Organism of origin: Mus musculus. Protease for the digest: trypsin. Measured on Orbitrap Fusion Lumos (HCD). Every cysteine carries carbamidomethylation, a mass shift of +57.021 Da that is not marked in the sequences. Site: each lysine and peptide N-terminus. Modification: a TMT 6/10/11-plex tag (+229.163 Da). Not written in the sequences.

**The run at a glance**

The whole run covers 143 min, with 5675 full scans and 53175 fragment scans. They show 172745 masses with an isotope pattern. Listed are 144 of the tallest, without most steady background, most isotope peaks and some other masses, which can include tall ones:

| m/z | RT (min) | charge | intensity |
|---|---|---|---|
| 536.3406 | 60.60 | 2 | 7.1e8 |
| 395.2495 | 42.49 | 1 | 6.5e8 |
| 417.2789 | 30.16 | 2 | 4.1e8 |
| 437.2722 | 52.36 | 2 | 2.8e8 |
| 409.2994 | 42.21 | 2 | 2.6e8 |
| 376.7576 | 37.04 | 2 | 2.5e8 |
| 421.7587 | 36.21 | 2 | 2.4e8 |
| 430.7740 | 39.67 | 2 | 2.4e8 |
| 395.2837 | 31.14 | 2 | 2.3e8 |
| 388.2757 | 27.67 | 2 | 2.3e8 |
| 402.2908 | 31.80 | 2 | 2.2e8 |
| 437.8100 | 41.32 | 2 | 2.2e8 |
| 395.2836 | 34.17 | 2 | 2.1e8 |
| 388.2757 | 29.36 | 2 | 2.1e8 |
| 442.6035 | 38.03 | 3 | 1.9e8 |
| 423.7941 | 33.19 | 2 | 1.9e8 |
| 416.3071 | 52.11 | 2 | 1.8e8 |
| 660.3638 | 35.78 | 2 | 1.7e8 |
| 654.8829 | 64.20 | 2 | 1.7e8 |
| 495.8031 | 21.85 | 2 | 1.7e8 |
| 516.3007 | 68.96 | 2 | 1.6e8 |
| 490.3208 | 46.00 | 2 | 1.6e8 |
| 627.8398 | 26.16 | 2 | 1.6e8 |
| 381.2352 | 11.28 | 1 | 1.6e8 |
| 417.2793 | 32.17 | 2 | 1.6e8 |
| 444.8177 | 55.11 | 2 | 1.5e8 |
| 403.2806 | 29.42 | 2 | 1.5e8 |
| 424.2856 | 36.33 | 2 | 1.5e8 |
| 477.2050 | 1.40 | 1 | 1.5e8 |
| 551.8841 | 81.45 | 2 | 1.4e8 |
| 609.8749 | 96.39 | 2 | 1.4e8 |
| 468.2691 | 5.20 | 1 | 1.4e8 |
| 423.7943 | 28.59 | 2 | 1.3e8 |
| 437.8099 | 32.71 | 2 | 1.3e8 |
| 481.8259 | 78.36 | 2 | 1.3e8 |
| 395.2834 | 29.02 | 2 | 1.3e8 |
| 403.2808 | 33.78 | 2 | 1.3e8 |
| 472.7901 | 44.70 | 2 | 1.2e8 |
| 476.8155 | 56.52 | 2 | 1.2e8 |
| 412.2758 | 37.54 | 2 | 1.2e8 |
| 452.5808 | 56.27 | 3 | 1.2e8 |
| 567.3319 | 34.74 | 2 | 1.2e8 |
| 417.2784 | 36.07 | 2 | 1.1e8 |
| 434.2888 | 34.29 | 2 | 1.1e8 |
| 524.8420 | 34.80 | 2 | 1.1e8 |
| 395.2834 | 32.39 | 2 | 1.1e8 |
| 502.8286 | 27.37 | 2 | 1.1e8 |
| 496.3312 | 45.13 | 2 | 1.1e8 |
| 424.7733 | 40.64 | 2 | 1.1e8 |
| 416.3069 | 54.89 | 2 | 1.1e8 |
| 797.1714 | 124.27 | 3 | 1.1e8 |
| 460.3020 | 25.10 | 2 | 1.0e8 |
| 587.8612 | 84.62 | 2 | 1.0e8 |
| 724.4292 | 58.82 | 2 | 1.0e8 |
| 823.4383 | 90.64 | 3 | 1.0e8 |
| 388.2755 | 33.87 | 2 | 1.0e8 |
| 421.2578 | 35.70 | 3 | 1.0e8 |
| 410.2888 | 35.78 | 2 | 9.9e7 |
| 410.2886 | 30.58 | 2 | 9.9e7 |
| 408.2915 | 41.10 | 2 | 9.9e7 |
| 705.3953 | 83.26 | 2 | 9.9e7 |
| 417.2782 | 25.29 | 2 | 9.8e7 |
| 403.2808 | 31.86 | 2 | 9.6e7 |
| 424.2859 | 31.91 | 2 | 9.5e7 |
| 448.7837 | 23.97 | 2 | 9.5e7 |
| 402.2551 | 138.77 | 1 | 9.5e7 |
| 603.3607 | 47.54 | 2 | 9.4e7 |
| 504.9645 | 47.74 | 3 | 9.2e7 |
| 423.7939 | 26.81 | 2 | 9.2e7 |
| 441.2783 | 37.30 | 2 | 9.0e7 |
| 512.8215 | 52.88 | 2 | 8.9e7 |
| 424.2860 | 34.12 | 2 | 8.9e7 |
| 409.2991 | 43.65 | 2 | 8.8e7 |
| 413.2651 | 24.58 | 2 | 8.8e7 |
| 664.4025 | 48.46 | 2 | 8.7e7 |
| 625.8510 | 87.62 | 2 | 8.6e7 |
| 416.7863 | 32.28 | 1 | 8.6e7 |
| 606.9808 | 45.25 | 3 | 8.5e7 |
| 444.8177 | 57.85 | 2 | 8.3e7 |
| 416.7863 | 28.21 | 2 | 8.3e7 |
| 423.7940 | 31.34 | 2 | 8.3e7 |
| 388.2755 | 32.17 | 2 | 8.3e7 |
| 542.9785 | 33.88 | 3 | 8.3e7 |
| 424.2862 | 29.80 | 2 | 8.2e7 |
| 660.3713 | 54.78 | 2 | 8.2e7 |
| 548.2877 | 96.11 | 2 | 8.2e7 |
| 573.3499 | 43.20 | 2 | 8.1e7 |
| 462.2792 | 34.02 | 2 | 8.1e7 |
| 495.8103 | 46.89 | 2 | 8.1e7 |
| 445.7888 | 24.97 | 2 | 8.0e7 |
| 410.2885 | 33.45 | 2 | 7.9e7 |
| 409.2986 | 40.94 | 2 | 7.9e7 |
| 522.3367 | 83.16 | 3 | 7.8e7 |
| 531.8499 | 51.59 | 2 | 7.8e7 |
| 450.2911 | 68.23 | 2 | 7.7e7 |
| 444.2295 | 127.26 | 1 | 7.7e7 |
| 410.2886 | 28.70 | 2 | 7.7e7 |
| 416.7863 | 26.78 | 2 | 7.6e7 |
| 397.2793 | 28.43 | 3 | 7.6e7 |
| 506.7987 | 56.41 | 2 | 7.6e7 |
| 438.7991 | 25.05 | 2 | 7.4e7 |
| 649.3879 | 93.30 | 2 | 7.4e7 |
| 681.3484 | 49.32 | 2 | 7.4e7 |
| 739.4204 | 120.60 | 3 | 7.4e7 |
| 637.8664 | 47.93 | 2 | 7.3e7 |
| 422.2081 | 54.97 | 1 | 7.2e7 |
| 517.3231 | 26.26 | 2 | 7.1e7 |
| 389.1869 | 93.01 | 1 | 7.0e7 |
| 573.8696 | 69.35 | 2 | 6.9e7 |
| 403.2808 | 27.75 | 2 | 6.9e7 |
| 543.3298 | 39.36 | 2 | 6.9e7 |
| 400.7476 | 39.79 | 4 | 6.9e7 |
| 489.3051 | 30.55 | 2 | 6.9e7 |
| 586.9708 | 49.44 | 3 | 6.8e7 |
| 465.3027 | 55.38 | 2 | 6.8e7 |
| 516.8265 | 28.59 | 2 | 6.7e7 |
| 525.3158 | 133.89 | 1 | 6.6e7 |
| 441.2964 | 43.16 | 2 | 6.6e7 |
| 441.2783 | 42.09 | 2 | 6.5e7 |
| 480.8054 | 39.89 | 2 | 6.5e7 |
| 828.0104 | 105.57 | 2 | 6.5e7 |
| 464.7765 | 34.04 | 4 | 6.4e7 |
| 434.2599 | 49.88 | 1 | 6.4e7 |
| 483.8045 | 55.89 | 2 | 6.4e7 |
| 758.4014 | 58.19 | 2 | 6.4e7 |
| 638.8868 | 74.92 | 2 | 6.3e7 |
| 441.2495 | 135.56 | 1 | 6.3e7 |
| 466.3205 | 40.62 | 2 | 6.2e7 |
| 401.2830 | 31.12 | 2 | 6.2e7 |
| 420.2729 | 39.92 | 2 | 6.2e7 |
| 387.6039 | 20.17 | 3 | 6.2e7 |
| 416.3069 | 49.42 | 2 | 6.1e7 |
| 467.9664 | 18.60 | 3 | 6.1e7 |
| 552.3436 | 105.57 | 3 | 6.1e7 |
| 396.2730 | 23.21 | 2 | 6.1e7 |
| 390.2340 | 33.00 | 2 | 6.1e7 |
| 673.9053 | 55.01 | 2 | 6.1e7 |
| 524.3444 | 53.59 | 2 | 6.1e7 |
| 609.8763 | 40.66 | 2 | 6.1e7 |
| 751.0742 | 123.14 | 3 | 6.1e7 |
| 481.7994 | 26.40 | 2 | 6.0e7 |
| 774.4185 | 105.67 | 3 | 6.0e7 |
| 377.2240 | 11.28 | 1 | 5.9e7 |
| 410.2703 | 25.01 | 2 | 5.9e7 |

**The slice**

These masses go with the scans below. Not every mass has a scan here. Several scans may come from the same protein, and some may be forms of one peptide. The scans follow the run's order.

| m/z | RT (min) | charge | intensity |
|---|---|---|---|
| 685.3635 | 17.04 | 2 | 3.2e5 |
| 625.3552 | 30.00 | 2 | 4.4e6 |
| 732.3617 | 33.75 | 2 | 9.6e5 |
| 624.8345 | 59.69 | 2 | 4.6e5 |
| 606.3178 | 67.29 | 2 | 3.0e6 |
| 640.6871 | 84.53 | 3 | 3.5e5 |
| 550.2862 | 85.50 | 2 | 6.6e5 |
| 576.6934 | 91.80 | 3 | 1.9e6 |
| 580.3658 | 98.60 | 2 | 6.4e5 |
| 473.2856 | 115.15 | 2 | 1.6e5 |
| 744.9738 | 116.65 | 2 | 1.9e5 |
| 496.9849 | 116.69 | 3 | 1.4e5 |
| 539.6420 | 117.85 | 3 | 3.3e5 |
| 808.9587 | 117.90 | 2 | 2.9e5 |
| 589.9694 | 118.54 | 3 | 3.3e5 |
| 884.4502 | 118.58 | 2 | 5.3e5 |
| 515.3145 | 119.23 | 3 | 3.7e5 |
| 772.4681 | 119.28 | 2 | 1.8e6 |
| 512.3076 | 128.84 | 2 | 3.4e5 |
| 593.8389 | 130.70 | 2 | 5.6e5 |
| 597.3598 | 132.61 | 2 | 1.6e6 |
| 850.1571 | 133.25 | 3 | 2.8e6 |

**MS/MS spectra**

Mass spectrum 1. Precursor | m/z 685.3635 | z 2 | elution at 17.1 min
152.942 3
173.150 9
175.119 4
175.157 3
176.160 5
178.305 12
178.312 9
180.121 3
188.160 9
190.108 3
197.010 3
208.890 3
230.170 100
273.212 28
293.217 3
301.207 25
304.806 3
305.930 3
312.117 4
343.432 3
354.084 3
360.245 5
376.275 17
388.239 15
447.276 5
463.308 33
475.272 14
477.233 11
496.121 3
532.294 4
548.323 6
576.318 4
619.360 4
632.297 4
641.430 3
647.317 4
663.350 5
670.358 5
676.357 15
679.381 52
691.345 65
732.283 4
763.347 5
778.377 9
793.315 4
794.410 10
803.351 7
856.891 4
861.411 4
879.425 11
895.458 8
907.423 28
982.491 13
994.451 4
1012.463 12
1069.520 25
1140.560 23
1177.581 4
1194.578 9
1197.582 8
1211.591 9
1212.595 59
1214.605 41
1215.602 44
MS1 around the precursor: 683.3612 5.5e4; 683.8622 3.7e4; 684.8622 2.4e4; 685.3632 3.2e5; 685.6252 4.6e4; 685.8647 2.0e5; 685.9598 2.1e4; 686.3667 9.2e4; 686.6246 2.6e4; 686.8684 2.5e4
Sequences that fit:
- ASSTDSESK	very strong, 99%
Source protein: Protein phosphatase 1 regulatory subunit 14D (Ppp1r14d, Q7TT52)
Fragment assignments: whole tag at 230.17, a1 at 273.21, b1 at 301.21, a2 at 360.25, y1 at 376.28, b2 at 388.24, a3 at 447.28, y2 at 463.31, b3 at 475.27, a4 at 548.32, b4 at 576.32, a5 at 663.35, precursor-H2O 2+ at 676.36, y4 at 679.38, b5 at 691.35, b6 at 778.38, y5 at 794.41, a7 at 879.43, y6 at 895.46, b7 at 907.42, y7 at 982.49, b8 at 994.45, y8 at 1069.52

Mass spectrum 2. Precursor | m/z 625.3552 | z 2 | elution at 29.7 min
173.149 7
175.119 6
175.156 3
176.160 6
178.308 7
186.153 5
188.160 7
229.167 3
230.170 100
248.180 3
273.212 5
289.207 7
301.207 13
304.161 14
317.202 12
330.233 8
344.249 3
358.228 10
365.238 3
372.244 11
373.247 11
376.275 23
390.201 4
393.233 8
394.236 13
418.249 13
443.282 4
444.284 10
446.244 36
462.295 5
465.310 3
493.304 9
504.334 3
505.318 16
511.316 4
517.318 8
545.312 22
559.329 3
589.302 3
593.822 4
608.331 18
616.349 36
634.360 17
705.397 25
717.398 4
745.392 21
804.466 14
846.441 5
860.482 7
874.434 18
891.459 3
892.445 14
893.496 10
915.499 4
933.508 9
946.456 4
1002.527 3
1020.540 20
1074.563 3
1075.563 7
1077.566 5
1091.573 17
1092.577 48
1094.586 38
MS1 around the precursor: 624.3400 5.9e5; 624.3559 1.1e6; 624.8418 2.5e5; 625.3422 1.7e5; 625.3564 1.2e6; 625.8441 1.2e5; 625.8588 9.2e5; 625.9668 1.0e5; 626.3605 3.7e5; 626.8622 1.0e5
Sequences that fit:
- SEVAEEK	very strong, 99%
Source protein: Glycerol-3-phosphate dehydrogenase [NAD(+)], cytoplasmic (Gpd1, P13707)
Fragment assignments: whole tag at 230.17, a1 at 289.21, b1 at 317.20, y1 at 376.28, a2 at 418.25, b2 at 446.24, y2 at 505.32, a3 at 517.32, b3 at 545.31, b4 at 616.35, y3 at 634.36, y4 at 705.40, a5 at 717.40, b5 at 745.39, y5 at 804.47, a6 at 846.44, b6 at 874.43, y6-H2O at 915.50, y6 at 933.51

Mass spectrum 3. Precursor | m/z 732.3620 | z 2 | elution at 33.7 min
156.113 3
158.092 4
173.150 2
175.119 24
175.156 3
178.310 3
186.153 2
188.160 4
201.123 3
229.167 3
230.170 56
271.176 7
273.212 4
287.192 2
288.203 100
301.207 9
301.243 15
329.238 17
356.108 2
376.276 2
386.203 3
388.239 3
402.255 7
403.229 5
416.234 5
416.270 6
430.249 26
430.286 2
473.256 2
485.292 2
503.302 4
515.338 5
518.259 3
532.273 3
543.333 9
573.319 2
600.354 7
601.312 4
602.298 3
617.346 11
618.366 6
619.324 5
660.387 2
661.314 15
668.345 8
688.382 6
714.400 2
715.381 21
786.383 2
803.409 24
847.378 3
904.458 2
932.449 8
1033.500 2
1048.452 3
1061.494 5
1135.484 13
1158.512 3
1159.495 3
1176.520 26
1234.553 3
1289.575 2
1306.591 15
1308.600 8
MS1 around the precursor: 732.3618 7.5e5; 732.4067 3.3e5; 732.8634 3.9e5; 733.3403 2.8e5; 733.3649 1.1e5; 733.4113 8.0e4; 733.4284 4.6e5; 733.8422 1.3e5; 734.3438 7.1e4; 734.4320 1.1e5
Sequences that fit:
- VSSNADEEDIR	very strong, 99%
Source protein: Isocitrate dehydrogenase [NAD] subunit gamma 1, mitochondrial (Idh3g, P70404)
Fragment assignments: y1-NH3 at 158.09, y1 at 175.12, whole tag at 230.17, y2-NH3 at 271.18, y2 at 288.20, a1 at 301.24, b1 at 329.24, y3-NH3 at 386.20, y3 at 403.23, b2 at 416.27, b3-H2O at 485.29, b3 at 503.30, y4 at 532.27, b4 at 617.35, a5 at 660.39, y5 at 661.31, b5 at 688.38, b6-NH3 at 786.38, b6 at 803.41, y7 at 847.38, a7 at 904.46, b7 at 932.45, a8 at 1033.50, y9 at 1048.45, b8 at 1061.49, y10 at 1135.48, b9-H2O at 1158.51, b9-NH3 at 1159.50, b9 at 1176.52

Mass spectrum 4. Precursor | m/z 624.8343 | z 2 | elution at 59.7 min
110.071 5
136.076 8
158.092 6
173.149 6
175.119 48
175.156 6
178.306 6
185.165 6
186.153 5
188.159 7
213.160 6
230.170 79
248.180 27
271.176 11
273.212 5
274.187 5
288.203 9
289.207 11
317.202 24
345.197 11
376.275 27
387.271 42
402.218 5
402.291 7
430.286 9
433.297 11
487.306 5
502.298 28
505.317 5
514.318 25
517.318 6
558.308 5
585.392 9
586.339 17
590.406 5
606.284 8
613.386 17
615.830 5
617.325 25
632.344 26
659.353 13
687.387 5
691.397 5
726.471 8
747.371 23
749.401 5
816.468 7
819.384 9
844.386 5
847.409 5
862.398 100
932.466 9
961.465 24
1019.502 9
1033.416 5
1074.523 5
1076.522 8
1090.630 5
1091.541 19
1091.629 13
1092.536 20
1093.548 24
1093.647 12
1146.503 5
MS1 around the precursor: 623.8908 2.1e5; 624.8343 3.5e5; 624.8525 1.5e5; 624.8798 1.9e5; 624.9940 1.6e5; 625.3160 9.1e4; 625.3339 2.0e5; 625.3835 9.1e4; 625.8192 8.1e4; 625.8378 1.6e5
Sequences that fit:
- SLSDDDVLR	very strong, 99%
Source protein: Gastric inhibitory polypeptide (Gip, P48756)
Fragment assignments: y1-NH3 at 158.09, y1 at 175.12, int VL-CO at 185.17, int VL at 213.16, whole tag at 230.17, y2-NH3 at 271.18, y2 at 288.20, a1 at 289.21, b1 at 317.20, y3 at 387.27, a2 at 402.29, b2 at 430.29, y4 at 502.30, b3 at 517.32, precursor-H2O 2+ at 615.83, y5 at 617.33, b4 at 632.34, b5 at 747.37, y7 at 819.38, b6-H2O at 844.39, b6 at 862.40, y8 at 932.47, b7 at 961.47

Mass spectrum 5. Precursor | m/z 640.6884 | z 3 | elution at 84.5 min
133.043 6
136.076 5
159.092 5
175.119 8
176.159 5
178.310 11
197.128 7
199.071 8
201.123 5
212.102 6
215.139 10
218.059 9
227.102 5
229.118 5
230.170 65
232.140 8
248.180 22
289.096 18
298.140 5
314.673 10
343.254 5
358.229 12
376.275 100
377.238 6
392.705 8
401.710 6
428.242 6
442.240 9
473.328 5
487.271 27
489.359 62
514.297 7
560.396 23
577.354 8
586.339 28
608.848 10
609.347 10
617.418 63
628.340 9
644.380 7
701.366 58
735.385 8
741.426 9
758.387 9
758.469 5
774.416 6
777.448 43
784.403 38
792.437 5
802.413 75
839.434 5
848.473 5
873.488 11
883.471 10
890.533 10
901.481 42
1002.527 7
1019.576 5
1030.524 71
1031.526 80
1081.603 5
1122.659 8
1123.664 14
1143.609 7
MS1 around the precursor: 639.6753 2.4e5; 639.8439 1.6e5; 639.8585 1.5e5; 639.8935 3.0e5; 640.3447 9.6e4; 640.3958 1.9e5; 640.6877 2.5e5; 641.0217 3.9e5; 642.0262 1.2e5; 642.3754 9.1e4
Sequences that fit:
- QEVDTVEICGALK	very strong, 99%
Source protein: Glycerol-3-phosphate dehydrogenase [NAD(+)], cytoplasmic (Gpd1, P13707)
Fragment assignments: immonium C(cam) at 133.04, int TV at 201.12, int CG at 218.06, int EV at 229.12, whole tag at 230.17, int CGA at 289.10, b1 at 358.23, y1 at 376.28, b2 at 487.27, y2 at 489.36, y3 at 560.40, b3 at 586.34, y4 at 617.42, b4 at 701.37, a5 at 774.42, y5 at 777.45, b5-H2O at 784.40, b5 at 802.41, a6 at 873.49, b6-H2O at 883.47, y6 at 890.53, b6 at 901.48, a7 at 1002.53, y7 at 1019.58, b7 at 1030.52, b7 iso1 at 1031.53, b8 at 1143.61

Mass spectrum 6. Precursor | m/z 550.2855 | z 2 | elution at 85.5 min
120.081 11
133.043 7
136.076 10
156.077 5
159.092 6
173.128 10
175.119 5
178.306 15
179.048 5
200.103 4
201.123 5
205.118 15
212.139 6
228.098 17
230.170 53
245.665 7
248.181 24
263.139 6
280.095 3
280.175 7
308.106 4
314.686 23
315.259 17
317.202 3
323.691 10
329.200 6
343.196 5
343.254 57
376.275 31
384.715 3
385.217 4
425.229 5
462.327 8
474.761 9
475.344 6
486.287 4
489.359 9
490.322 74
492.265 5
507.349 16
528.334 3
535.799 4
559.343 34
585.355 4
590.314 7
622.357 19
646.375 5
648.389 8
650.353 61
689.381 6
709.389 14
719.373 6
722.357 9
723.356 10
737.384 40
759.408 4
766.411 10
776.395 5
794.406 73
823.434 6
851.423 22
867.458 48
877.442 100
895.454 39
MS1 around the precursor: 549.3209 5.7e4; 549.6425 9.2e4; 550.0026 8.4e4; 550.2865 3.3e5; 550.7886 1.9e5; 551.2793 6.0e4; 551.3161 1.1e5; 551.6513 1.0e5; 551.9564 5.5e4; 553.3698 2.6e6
Sequences that fit:
- LFCSGTVS	very strong, 99%
Source protein: Glycerol-3-phosphate dehydrogenase [NAD(+)], cytoplasmic (Gpd1, P13707)
Fragment assignments: immonium F at 120.08, immonium C(cam) at 133.04, int TV-CO at 173.13, int TV at 201.12, y2 at 205.12, whole tag at 230.17, int FC at 308.11, a1 at 315.26, b1 at 343.25, a2 at 462.33, b2 at 490.32, a3 at 622.36, b3 at 650.35, a4 at 709.39, b4-H2O at 719.37, b4 at 737.38, a5 at 766.41, b5-H2O at 776.40, b5 at 794.41, a6 at 867.46, b6-H2O at 877.44, b6 at 895.45

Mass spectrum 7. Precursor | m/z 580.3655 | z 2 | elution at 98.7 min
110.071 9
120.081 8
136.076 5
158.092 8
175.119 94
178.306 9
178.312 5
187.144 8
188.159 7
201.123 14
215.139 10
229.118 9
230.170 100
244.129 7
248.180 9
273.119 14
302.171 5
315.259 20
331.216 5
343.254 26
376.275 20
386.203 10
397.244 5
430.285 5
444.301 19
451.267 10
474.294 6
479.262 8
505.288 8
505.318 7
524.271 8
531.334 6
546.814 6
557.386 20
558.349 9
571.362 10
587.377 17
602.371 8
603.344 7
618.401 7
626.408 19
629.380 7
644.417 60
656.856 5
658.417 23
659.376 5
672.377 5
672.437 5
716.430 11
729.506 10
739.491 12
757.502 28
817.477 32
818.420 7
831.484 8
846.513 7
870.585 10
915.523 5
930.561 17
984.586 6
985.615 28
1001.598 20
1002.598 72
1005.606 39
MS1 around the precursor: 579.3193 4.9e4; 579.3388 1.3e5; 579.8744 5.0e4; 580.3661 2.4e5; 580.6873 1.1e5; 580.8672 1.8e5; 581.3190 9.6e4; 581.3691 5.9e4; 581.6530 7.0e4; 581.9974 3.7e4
Sequences that fit:
- LTLSILDR	very strong, 99%
Source protein: Proteasome subunit beta type-2 (Psmb2, Q9R1P3)
Fragment assignments: y1-NH3 at 158.09, y1 at 175.12, int TL-CO at 187.14, int LS at 201.12, int TL at 215.14, int LD at 229.12, whole tag at 230.17, y2-NH3 at 273.12, int TLS at 302.17, a1 at 315.26, b1 at 343.25, y3-NH3 at 386.20, b2 at 444.30, b3 at 557.39, precursor-H2O 2+ at 571.36, y5 at 603.34, b4-H2O at 626.41, b4 at 644.42, y6 at 716.43, a5 at 729.51, b5-H2O at 739.49, b5 at 757.50, y7 at 817.48, b6 at 870.59, b7 at 985.62

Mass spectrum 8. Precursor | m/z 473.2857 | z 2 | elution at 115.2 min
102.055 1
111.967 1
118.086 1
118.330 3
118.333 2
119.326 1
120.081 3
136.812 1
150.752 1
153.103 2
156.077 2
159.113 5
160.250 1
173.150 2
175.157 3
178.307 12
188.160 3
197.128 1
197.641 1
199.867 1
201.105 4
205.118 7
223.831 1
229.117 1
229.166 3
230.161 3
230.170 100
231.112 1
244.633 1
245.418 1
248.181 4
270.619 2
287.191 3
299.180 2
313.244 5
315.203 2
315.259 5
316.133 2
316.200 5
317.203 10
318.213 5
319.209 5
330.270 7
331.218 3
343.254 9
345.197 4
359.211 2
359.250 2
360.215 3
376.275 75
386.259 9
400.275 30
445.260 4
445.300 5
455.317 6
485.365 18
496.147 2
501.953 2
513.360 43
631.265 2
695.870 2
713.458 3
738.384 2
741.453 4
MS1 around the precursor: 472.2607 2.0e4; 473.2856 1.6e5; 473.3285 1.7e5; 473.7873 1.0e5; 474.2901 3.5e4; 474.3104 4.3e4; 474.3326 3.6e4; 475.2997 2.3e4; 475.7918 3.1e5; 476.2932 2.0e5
Sequences that fit:
- LGIPMSV	strong, 90%
Source protein: Glycerol-3-phosphate dehydrogenase [NAD(+)], cytoplasmic (Gpd1, P13707)
Fragment assignments: y1 at 118.09, y2 at 205.12, whole tag at 230.17, a1 at 315.26, int PMS at 316.13, b1 at 343.25, b2 at 400.28, a3 at 485.37, b3 at 513.36, a5 at 713.46, b5 at 741.45

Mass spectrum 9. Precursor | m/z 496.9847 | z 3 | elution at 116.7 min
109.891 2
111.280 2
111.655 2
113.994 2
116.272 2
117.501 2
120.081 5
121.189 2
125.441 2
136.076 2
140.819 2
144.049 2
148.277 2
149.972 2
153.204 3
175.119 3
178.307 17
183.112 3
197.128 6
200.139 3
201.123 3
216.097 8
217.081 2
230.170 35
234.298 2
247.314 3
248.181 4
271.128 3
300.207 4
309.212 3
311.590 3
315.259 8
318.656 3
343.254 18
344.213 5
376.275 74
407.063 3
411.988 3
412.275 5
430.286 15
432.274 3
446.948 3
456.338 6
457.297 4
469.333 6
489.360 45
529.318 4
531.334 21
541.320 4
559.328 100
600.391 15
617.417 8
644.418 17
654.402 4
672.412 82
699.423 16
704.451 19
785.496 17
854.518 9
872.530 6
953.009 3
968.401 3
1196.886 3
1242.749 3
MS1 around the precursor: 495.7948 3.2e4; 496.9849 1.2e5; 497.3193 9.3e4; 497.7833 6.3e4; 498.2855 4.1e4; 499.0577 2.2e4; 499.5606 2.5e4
Sequences that fit:
- ISELLSQLK	very strong, 99%
Source protein: Protein phosphatase 1 regulatory subunit 14D (Ppp1r14d, Q7TT52)
Fragment assignments: int LS-H2O at 183.11, int LS at 201.12, int SQ at 216.10, int SE at 217.08, whole tag at 230.17, y3 2+ at 309.21, a1 at 315.26, b1 at 343.25, y4-NH3 2+ at 344.21, y1 at 376.28, b2-H2O at 412.28, b2 at 430.29, y6-NH3 2+ at 457.30, y2 at 489.36, a3 at 531.33, b3-H2O at 541.32, b3 at 559.33, y3-NH3 at 600.39, y3 at 617.42, a4 at 644.42, b4-H2O at 654.40, b4 at 672.41, y4 at 704.45, b5 at 785.50, b6-H2O at 854.52, b6 at 872.53

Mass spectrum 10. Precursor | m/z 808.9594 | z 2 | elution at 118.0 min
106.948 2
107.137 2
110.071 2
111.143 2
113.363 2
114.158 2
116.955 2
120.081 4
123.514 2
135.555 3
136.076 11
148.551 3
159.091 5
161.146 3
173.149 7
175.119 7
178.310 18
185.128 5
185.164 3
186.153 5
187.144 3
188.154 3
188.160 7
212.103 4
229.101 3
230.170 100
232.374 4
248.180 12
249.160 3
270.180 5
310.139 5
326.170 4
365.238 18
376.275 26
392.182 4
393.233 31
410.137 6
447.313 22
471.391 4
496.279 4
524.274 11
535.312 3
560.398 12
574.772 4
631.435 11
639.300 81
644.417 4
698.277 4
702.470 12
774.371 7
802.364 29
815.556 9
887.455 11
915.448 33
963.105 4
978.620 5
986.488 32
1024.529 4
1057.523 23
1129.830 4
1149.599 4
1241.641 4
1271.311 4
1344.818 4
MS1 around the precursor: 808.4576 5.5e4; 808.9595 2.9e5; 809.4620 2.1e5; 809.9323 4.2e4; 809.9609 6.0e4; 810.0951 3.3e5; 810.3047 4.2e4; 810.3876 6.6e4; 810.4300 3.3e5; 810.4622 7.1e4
Sequences that fit:
- YMDYLAALAK	very strong, 99%
Source protein: Proteasome subunit beta type-2 (Psmb2, Q9R1P3)
Fragment assignments: immonium Y at 136.08, int LA at 185.13, whole tag at 230.17, a1 at 365.24, y1 at 376.28, int DYL at 392.18, b1 at 393.23, int MDY at 410.14, y2 at 447.31, a2 at 496.28, b2 at 524.27, y3 at 560.40, y4 at 631.44, b3 at 639.30, y5 at 702.47, a4 at 774.37, b4 at 802.36, y6 at 815.56, a5 at 887.46, b5 at 915.45, y7 at 978.62, b6 at 986.49, b7 at 1057.52, b9 at 1241.64

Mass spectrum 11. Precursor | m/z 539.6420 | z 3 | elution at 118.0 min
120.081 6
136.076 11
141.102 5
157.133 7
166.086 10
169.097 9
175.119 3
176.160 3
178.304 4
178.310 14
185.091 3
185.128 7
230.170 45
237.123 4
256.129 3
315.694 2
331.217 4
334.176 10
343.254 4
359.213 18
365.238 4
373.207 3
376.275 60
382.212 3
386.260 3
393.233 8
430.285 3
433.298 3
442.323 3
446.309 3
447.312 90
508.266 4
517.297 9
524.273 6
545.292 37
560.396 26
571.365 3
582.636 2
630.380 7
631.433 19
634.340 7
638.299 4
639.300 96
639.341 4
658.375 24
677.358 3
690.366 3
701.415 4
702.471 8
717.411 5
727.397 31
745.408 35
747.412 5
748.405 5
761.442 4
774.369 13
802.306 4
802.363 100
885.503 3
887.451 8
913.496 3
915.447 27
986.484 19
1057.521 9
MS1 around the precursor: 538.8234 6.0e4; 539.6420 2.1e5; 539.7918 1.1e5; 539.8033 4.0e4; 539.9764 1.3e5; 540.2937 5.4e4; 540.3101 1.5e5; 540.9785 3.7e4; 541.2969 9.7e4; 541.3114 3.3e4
Same neutral mass as scan 10, in a different charge state and at about the same time. Recurring here: scan 10's b5, b6, b7, y1, y2, y3, y4 and y5.
Sequences that fit:
- YMDYLAALAK	very strong, 99%
Source protein: Proteasome subunit beta type-2 (Psmb2, Q9R1P3)
Fragment assignments: immonium Y at 136.08, int LA-CO at 157.13, int LA at 185.13, whole tag at 230.17, a1 at 365.24, y1 at 376.28, b1 at 393.23, y2-NH3 at 430.29, y2 at 447.31, b2 at 524.27, y3 at 560.40, y4 at 631.43, b3 at 639.30, y5 at 702.47, a4 at 774.37, b4 at 802.36, a5 at 887.45, b5 at 915.45, b6 at 986.48, b7 at 1057.52

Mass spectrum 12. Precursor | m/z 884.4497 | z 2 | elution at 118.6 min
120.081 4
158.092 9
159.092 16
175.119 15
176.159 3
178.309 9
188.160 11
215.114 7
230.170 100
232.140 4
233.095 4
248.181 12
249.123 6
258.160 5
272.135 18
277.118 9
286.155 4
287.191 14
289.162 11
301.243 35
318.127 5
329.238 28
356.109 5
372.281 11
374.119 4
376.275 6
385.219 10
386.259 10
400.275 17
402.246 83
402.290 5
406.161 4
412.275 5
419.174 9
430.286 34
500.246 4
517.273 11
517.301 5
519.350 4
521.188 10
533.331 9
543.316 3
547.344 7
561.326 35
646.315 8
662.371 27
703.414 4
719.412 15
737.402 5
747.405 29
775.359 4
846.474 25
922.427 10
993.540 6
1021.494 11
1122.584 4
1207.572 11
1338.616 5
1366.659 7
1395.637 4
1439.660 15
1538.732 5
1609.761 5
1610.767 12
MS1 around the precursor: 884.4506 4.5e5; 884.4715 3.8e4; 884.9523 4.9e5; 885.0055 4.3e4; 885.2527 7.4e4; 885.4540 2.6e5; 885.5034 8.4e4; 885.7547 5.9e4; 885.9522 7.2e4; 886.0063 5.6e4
Sequences that fit:
- VTMWVFEEDIGGR	very strong, 99%
Source protein: Glycerol-3-phosphate dehydrogenase [NAD(+)], cytoplasmic (Gpd1, P13707)
Fragment assignments: immonium F at 120.08, y1-NH3 at 158.09, immonium W at 159.09, y1 at 175.12, y2-NH3 at 215.11, whole tag at 230.17, y2 at 232.14, int TM at 233.10, int FE-CO at 249.12, int WV-CO at 258.16, y3-NH3 at 272.14, int FE at 277.12, int WV at 286.16, y3 at 289.16, a1 at 301.24, int MW at 318.13, b1 at 329.24, int EED-H2O at 356.11, int EED at 374.12, y4-NH3 at 385.22, y4 at 402.25, a2 at 402.29, int FEE at 406.16, b2-H2O at 412.28, int TMW at 419.17, b2 at 430.29, y5-NH3 at 500.25, y5 at 517.27, int FEED at 521.19, a3 at 533.33, b3-H2O at 543.32, b3 at 561.33, y6 at 646.32, a4 at 719.41, b4 at 747.41, y7 at 775.36, b5 at 846.47, y8 at 922.43, b6 at 993.54, y9 at 1021.49, b7 at 1122.58, y10 at 1207.57, y11 at 1338.62, b9 at 1366.66, y12 at 1439.66

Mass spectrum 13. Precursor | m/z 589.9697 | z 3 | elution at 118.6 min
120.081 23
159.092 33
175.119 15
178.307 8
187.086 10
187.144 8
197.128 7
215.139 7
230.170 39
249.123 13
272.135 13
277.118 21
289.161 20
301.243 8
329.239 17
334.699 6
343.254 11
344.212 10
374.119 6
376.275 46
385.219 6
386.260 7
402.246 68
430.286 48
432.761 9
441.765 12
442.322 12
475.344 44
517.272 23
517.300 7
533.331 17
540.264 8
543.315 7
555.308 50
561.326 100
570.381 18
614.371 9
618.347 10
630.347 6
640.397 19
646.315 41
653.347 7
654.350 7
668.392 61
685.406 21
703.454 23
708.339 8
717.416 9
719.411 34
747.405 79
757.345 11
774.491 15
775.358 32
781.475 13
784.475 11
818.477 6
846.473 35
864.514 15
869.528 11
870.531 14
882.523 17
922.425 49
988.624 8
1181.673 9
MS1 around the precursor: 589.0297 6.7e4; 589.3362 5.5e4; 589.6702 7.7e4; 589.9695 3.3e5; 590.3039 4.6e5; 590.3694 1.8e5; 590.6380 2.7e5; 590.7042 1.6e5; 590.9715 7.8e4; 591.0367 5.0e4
The same neutral mass as scan 12, at another charge and at about the same time. Recurring here: scan 12's b5, y1, y3, y4, y5, y6, y7 and y8.
Sequences that fit:
- VTMWVFEEDIGGR	very strong, 99%
Source protein: Glycerol-3-phosphate dehydrogenase [NAD(+)], cytoplasmic (Gpd1, P13707)
Fragment assignments: immonium F at 120.08, immonium W at 159.09, y1 at 175.12, whole tag at 230.17, int FE-CO at 249.12, y3-NH3 at 272.14, int FE at 277.12, y3 at 289.16, a1 at 301.24, b1 at 329.24, int EED at 374.12, y4-NH3 at 385.22, y4 at 402.25, b2 at 430.29, y5 at 517.27, a3 at 533.33, b3-H2O at 543.32, b3 at 561.33, y6 at 646.32, a4 at 719.41, b4 at 747.41, y7-H2O at 757.35, y7 at 775.36, a5 at 818.48, b5 at 846.47, y8 at 922.43
Likely co-fragmented peptide: GGPNIITLADIVK (3+, m/z 590.37): b2 at 344.21, y1 at 376.28, y2 at 475.34, b4 at 555.31, b5 at 668.39, y4 at 703.45, y5 at 774.49, b6 at 781.48, b7 at 882.52, y7 at 988.62, b10 at 1181.67

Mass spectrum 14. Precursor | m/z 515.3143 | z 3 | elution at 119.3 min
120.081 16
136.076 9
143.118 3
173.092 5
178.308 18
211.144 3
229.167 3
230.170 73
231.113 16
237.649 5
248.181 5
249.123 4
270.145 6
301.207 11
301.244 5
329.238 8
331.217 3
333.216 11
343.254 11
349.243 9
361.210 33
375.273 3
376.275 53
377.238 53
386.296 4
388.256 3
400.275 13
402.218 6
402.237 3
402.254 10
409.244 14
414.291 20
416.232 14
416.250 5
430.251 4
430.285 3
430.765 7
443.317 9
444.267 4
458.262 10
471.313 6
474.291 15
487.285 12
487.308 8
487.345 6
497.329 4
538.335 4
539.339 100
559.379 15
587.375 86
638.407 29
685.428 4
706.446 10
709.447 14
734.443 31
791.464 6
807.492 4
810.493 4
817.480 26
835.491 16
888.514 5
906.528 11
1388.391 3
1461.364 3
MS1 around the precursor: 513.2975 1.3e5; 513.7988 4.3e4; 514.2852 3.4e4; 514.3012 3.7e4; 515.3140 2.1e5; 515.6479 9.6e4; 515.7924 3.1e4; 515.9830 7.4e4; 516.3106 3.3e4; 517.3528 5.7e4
Sequences that fit:
- FPLFTAVYK	very strong, 99%
Source protein: Glycerol-3-phosphate dehydrogenase [NAD(+)], cytoplasmic (Gpd1, P13707)
Fragment assignments: immonium F at 120.08, immonium Y at 136.08, int TA at 173.09, int PL at 211.14, whole tag at 230.17, int FT-H2O at 231.11, int FT at 249.12, a1 at 349.24, y1 at 376.28, b1 at 377.24, b2 at 474.29, y2 at 539.34, a3 at 559.38, b3 at 587.38, y3 at 638.41, a4 at 706.45, y4 at 709.45, b4 at 734.44, a5 at 807.49, y5 at 810.49, b5-H2O at 817.48, b5 at 835.49, b6-H2O at 888.51, b6 at 906.53

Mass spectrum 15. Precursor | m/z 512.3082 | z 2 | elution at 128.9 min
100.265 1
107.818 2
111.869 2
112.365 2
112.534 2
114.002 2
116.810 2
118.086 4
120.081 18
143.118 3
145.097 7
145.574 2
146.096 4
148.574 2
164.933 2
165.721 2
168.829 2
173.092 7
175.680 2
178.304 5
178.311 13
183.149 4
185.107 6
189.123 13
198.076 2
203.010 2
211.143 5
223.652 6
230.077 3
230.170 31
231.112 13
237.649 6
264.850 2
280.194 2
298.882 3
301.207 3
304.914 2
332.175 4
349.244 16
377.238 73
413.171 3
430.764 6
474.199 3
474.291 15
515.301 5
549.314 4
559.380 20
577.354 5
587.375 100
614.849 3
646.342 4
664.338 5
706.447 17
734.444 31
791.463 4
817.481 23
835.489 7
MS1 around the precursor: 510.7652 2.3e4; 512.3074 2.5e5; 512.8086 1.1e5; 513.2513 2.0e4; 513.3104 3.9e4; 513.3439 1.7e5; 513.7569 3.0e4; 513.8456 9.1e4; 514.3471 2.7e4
Compared with scan 14, this peptide measures about 520.32 Da lighter. The peaks in common include scan 14's b1, b2, b3, b4 and b5. Moved by the same mass: scan 14's y3 to 118.09 (y1 here), y4 to 189.12 (y2 here).
Sequences that fit:
- FPLFTAV	very strong, 99%
Source protein: Glycerol-3-phosphate dehydrogenase [NAD(+)], cytoplasmic (Gpd1, P13707) (or a close relative)
Fragment assignments: y1 at 118.09, immonium F at 120.08, int TA-CO at 145.10, int TA at 173.09, int PL-CO at 183.15, y2 at 189.12, int PL at 211.14, whole tag at 230.17, a1 at 349.24, b1 at 377.24, b2 at 474.29, a3 at 559.38, b3 at 587.38, a4 at 706.45, b4 at 734.44, b5-H2O at 817.48, b5 at 835.49

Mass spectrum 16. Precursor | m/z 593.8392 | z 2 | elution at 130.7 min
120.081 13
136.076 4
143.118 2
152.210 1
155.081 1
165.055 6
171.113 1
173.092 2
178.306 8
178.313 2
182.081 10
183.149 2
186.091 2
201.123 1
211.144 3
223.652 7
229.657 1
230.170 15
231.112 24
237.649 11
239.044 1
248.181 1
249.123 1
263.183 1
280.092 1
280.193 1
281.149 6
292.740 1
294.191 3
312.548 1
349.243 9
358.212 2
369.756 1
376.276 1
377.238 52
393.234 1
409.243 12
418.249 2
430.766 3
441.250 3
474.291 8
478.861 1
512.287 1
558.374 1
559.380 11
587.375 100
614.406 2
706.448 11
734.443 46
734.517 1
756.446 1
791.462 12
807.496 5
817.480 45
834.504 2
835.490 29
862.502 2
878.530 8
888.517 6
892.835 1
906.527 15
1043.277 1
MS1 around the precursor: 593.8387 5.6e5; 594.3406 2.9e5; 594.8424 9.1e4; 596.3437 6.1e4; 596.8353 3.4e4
Relative to scan 15, this peptide measures about 163.06 Da heavier. The peaks in common include scan 15's b1, b2, b3, b4 and b5. Moved by the same mass: that scan's y1 to 281.15 (y2 here).
Sequences that fit:
- FPLFTAVY	very strong, 99%
Source protein: Glycerol-3-phosphate dehydrogenase [NAD(+)], cytoplasmic (Gpd1, P13707) (or a close relative)
Fragment assignments: immonium F at 120.08, immonium Y at 136.08, int AV-CO at 143.12, int TA-H2O at 155.08, int AV at 171.11, int TA at 173.09, y1 at 182.08, int PL-CO at 183.15, int PL at 211.14, whole tag at 230.17, int FT-H2O at 231.11, int FT at 249.12, y2 at 281.15, a1 at 349.24, int PLF at 358.21, b1 at 377.24, b2 at 474.29, a3 at 559.38, b3 at 587.38, a4 at 706.45, b4 at 734.44, a5 at 807.50, b5-H2O at 817.48, b5 at 835.49, a6 at 878.53, b6-H2O at 888.52, b6 at 906.53

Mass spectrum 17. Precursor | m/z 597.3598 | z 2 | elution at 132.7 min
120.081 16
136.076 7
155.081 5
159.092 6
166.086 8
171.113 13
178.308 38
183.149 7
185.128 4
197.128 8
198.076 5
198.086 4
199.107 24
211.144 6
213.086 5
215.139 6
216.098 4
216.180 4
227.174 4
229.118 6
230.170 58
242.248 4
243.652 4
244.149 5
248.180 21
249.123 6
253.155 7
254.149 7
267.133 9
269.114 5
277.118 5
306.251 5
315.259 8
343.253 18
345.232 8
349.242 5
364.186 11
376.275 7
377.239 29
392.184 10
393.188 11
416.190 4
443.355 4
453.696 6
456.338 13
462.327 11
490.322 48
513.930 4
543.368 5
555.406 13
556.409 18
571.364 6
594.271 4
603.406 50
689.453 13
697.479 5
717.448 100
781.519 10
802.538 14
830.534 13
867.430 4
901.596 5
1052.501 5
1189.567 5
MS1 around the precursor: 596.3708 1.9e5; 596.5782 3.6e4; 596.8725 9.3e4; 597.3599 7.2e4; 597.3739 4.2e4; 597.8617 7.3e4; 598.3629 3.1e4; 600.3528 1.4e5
Sequences that fit:
- FILNLPTF	very strong, 99%
Source protein: Proteasome subunit beta type-2 (Psmb2, Q9R1P3)
Fragment assignments: immonium F at 120.08, y1 at 166.09, whole tag at 230.17, y2-H2O at 249.12, y2 at 267.13, a1 at 349.24, y3 at 364.19, b1 at 377.24, a2 at 462.33, b2 at 490.32, b3 at 603.41, a4 at 689.45, b4 at 717.45, a5 at 802.54, b5 at 830.53

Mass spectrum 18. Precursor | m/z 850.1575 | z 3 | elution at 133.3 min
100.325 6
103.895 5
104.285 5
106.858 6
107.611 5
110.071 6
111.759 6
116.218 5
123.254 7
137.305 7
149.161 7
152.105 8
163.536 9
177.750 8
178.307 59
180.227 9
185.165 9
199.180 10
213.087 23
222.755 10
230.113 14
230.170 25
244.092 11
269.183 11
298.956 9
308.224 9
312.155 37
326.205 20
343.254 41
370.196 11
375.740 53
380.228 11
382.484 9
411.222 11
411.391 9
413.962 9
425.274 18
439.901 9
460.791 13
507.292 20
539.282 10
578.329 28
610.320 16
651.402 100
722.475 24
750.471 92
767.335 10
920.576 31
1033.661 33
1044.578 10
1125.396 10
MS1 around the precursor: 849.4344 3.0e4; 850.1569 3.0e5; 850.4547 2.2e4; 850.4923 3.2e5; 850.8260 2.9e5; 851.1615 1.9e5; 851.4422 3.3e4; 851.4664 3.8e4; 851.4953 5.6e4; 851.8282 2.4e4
Sequences that fit:
- LPPNVVAIPDVVQAATGADILVF	weak, 60%
- something unlisted	weak, 40%
Source protein: Glycerol-3-phosphate dehydrogenase [NAD(+)], cytoplasmic (Gpd1, P13707), if the peptide is right
Fragment assignments: int ATG at 230.11, whole tag at 230.17, int GAD at 244.09, int PDV at 312.16, b1 at 343.25, int PDVV at 411.22, int PPNVV at 507.29, int PDVVQ at 539.28, int PPNVVA at 578.33, int PDVVQA at 610.32, b4 at 651.40, a5 at 722.48, b5 at 750.47, b7 at 920.58, b8 at 1033.66

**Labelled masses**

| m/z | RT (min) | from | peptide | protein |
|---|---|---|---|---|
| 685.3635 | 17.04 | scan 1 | ASSTDSESK | Ppp1r14d |
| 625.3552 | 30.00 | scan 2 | SEVAEEK | Gpd1 |
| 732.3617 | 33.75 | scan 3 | VSSNADEEDIR | Idh3g |
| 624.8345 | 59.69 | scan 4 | SLSDDDVLR | Gip |
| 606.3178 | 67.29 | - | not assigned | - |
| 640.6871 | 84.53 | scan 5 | QEVDTVEICGALK | Gpd1 |
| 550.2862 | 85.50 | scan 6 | LFCSGTVS | Gpd1 |
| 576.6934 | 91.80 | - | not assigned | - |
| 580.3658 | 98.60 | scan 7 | LTLSILDR | Psmb2 |
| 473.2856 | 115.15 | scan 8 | LGIPMSV | Gpd1 |
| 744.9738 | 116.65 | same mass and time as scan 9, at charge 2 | ISELLSQLK | Ppp1r14d |
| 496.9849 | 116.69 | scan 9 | ISELLSQLK | Ppp1r14d |
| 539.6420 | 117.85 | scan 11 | YMDYLAALAK | Psmb2 |
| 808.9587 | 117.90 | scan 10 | YMDYLAALAK | Psmb2 |
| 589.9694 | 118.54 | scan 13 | VTMWVFEEDIGGR | Gpd1 |
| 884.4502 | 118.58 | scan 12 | VTMWVFEEDIGGR | Gpd1 |
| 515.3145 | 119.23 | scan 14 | FPLFTAVYK | Gpd1 |
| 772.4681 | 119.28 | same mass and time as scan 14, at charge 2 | FPLFTAVYK | Gpd1 |
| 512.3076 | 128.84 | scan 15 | FPLFTAV | Gpd1 (or a close relative) |
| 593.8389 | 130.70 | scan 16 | FPLFTAVY | Gpd1 (or a close relative) |
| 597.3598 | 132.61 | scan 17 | FILNLPTF | Psmb2 |
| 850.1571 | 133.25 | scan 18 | LPPNVVAIPDVVQAATGADILVF (uncertain) | Gpd1, if the peptide is right |

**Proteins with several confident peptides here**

- Scans 1 and 9: 2 peptides of Protein phosphatase 1 regulatory subunit 14D (Ppp1r14d, Q7TT52). These scans cover residues 33-41 and 128-136 of its 146 residues.
- Scans 2, 5, 6, 8, 12, 13, 14, 15 and 16: 8 peptides of Glycerol-3-phosphate dehydrogenase [NAD(+)], cytoplasmic (Gpd1, P13707). These scans cover residues 36-48, 140-146, 154-160, 192-204, 241-248 and 319-327 of its 349 residues. 2 of the peptides could also come from a close relative. Scan 18 may belong here too.
- Scans 7, 10, 11 and 17: 3 peptides of Proteasome subunit beta type-2 (Psmb2, Q9R1P3). These scans cover residues 117-126, 138-145 and 171-178 of its 201 residues.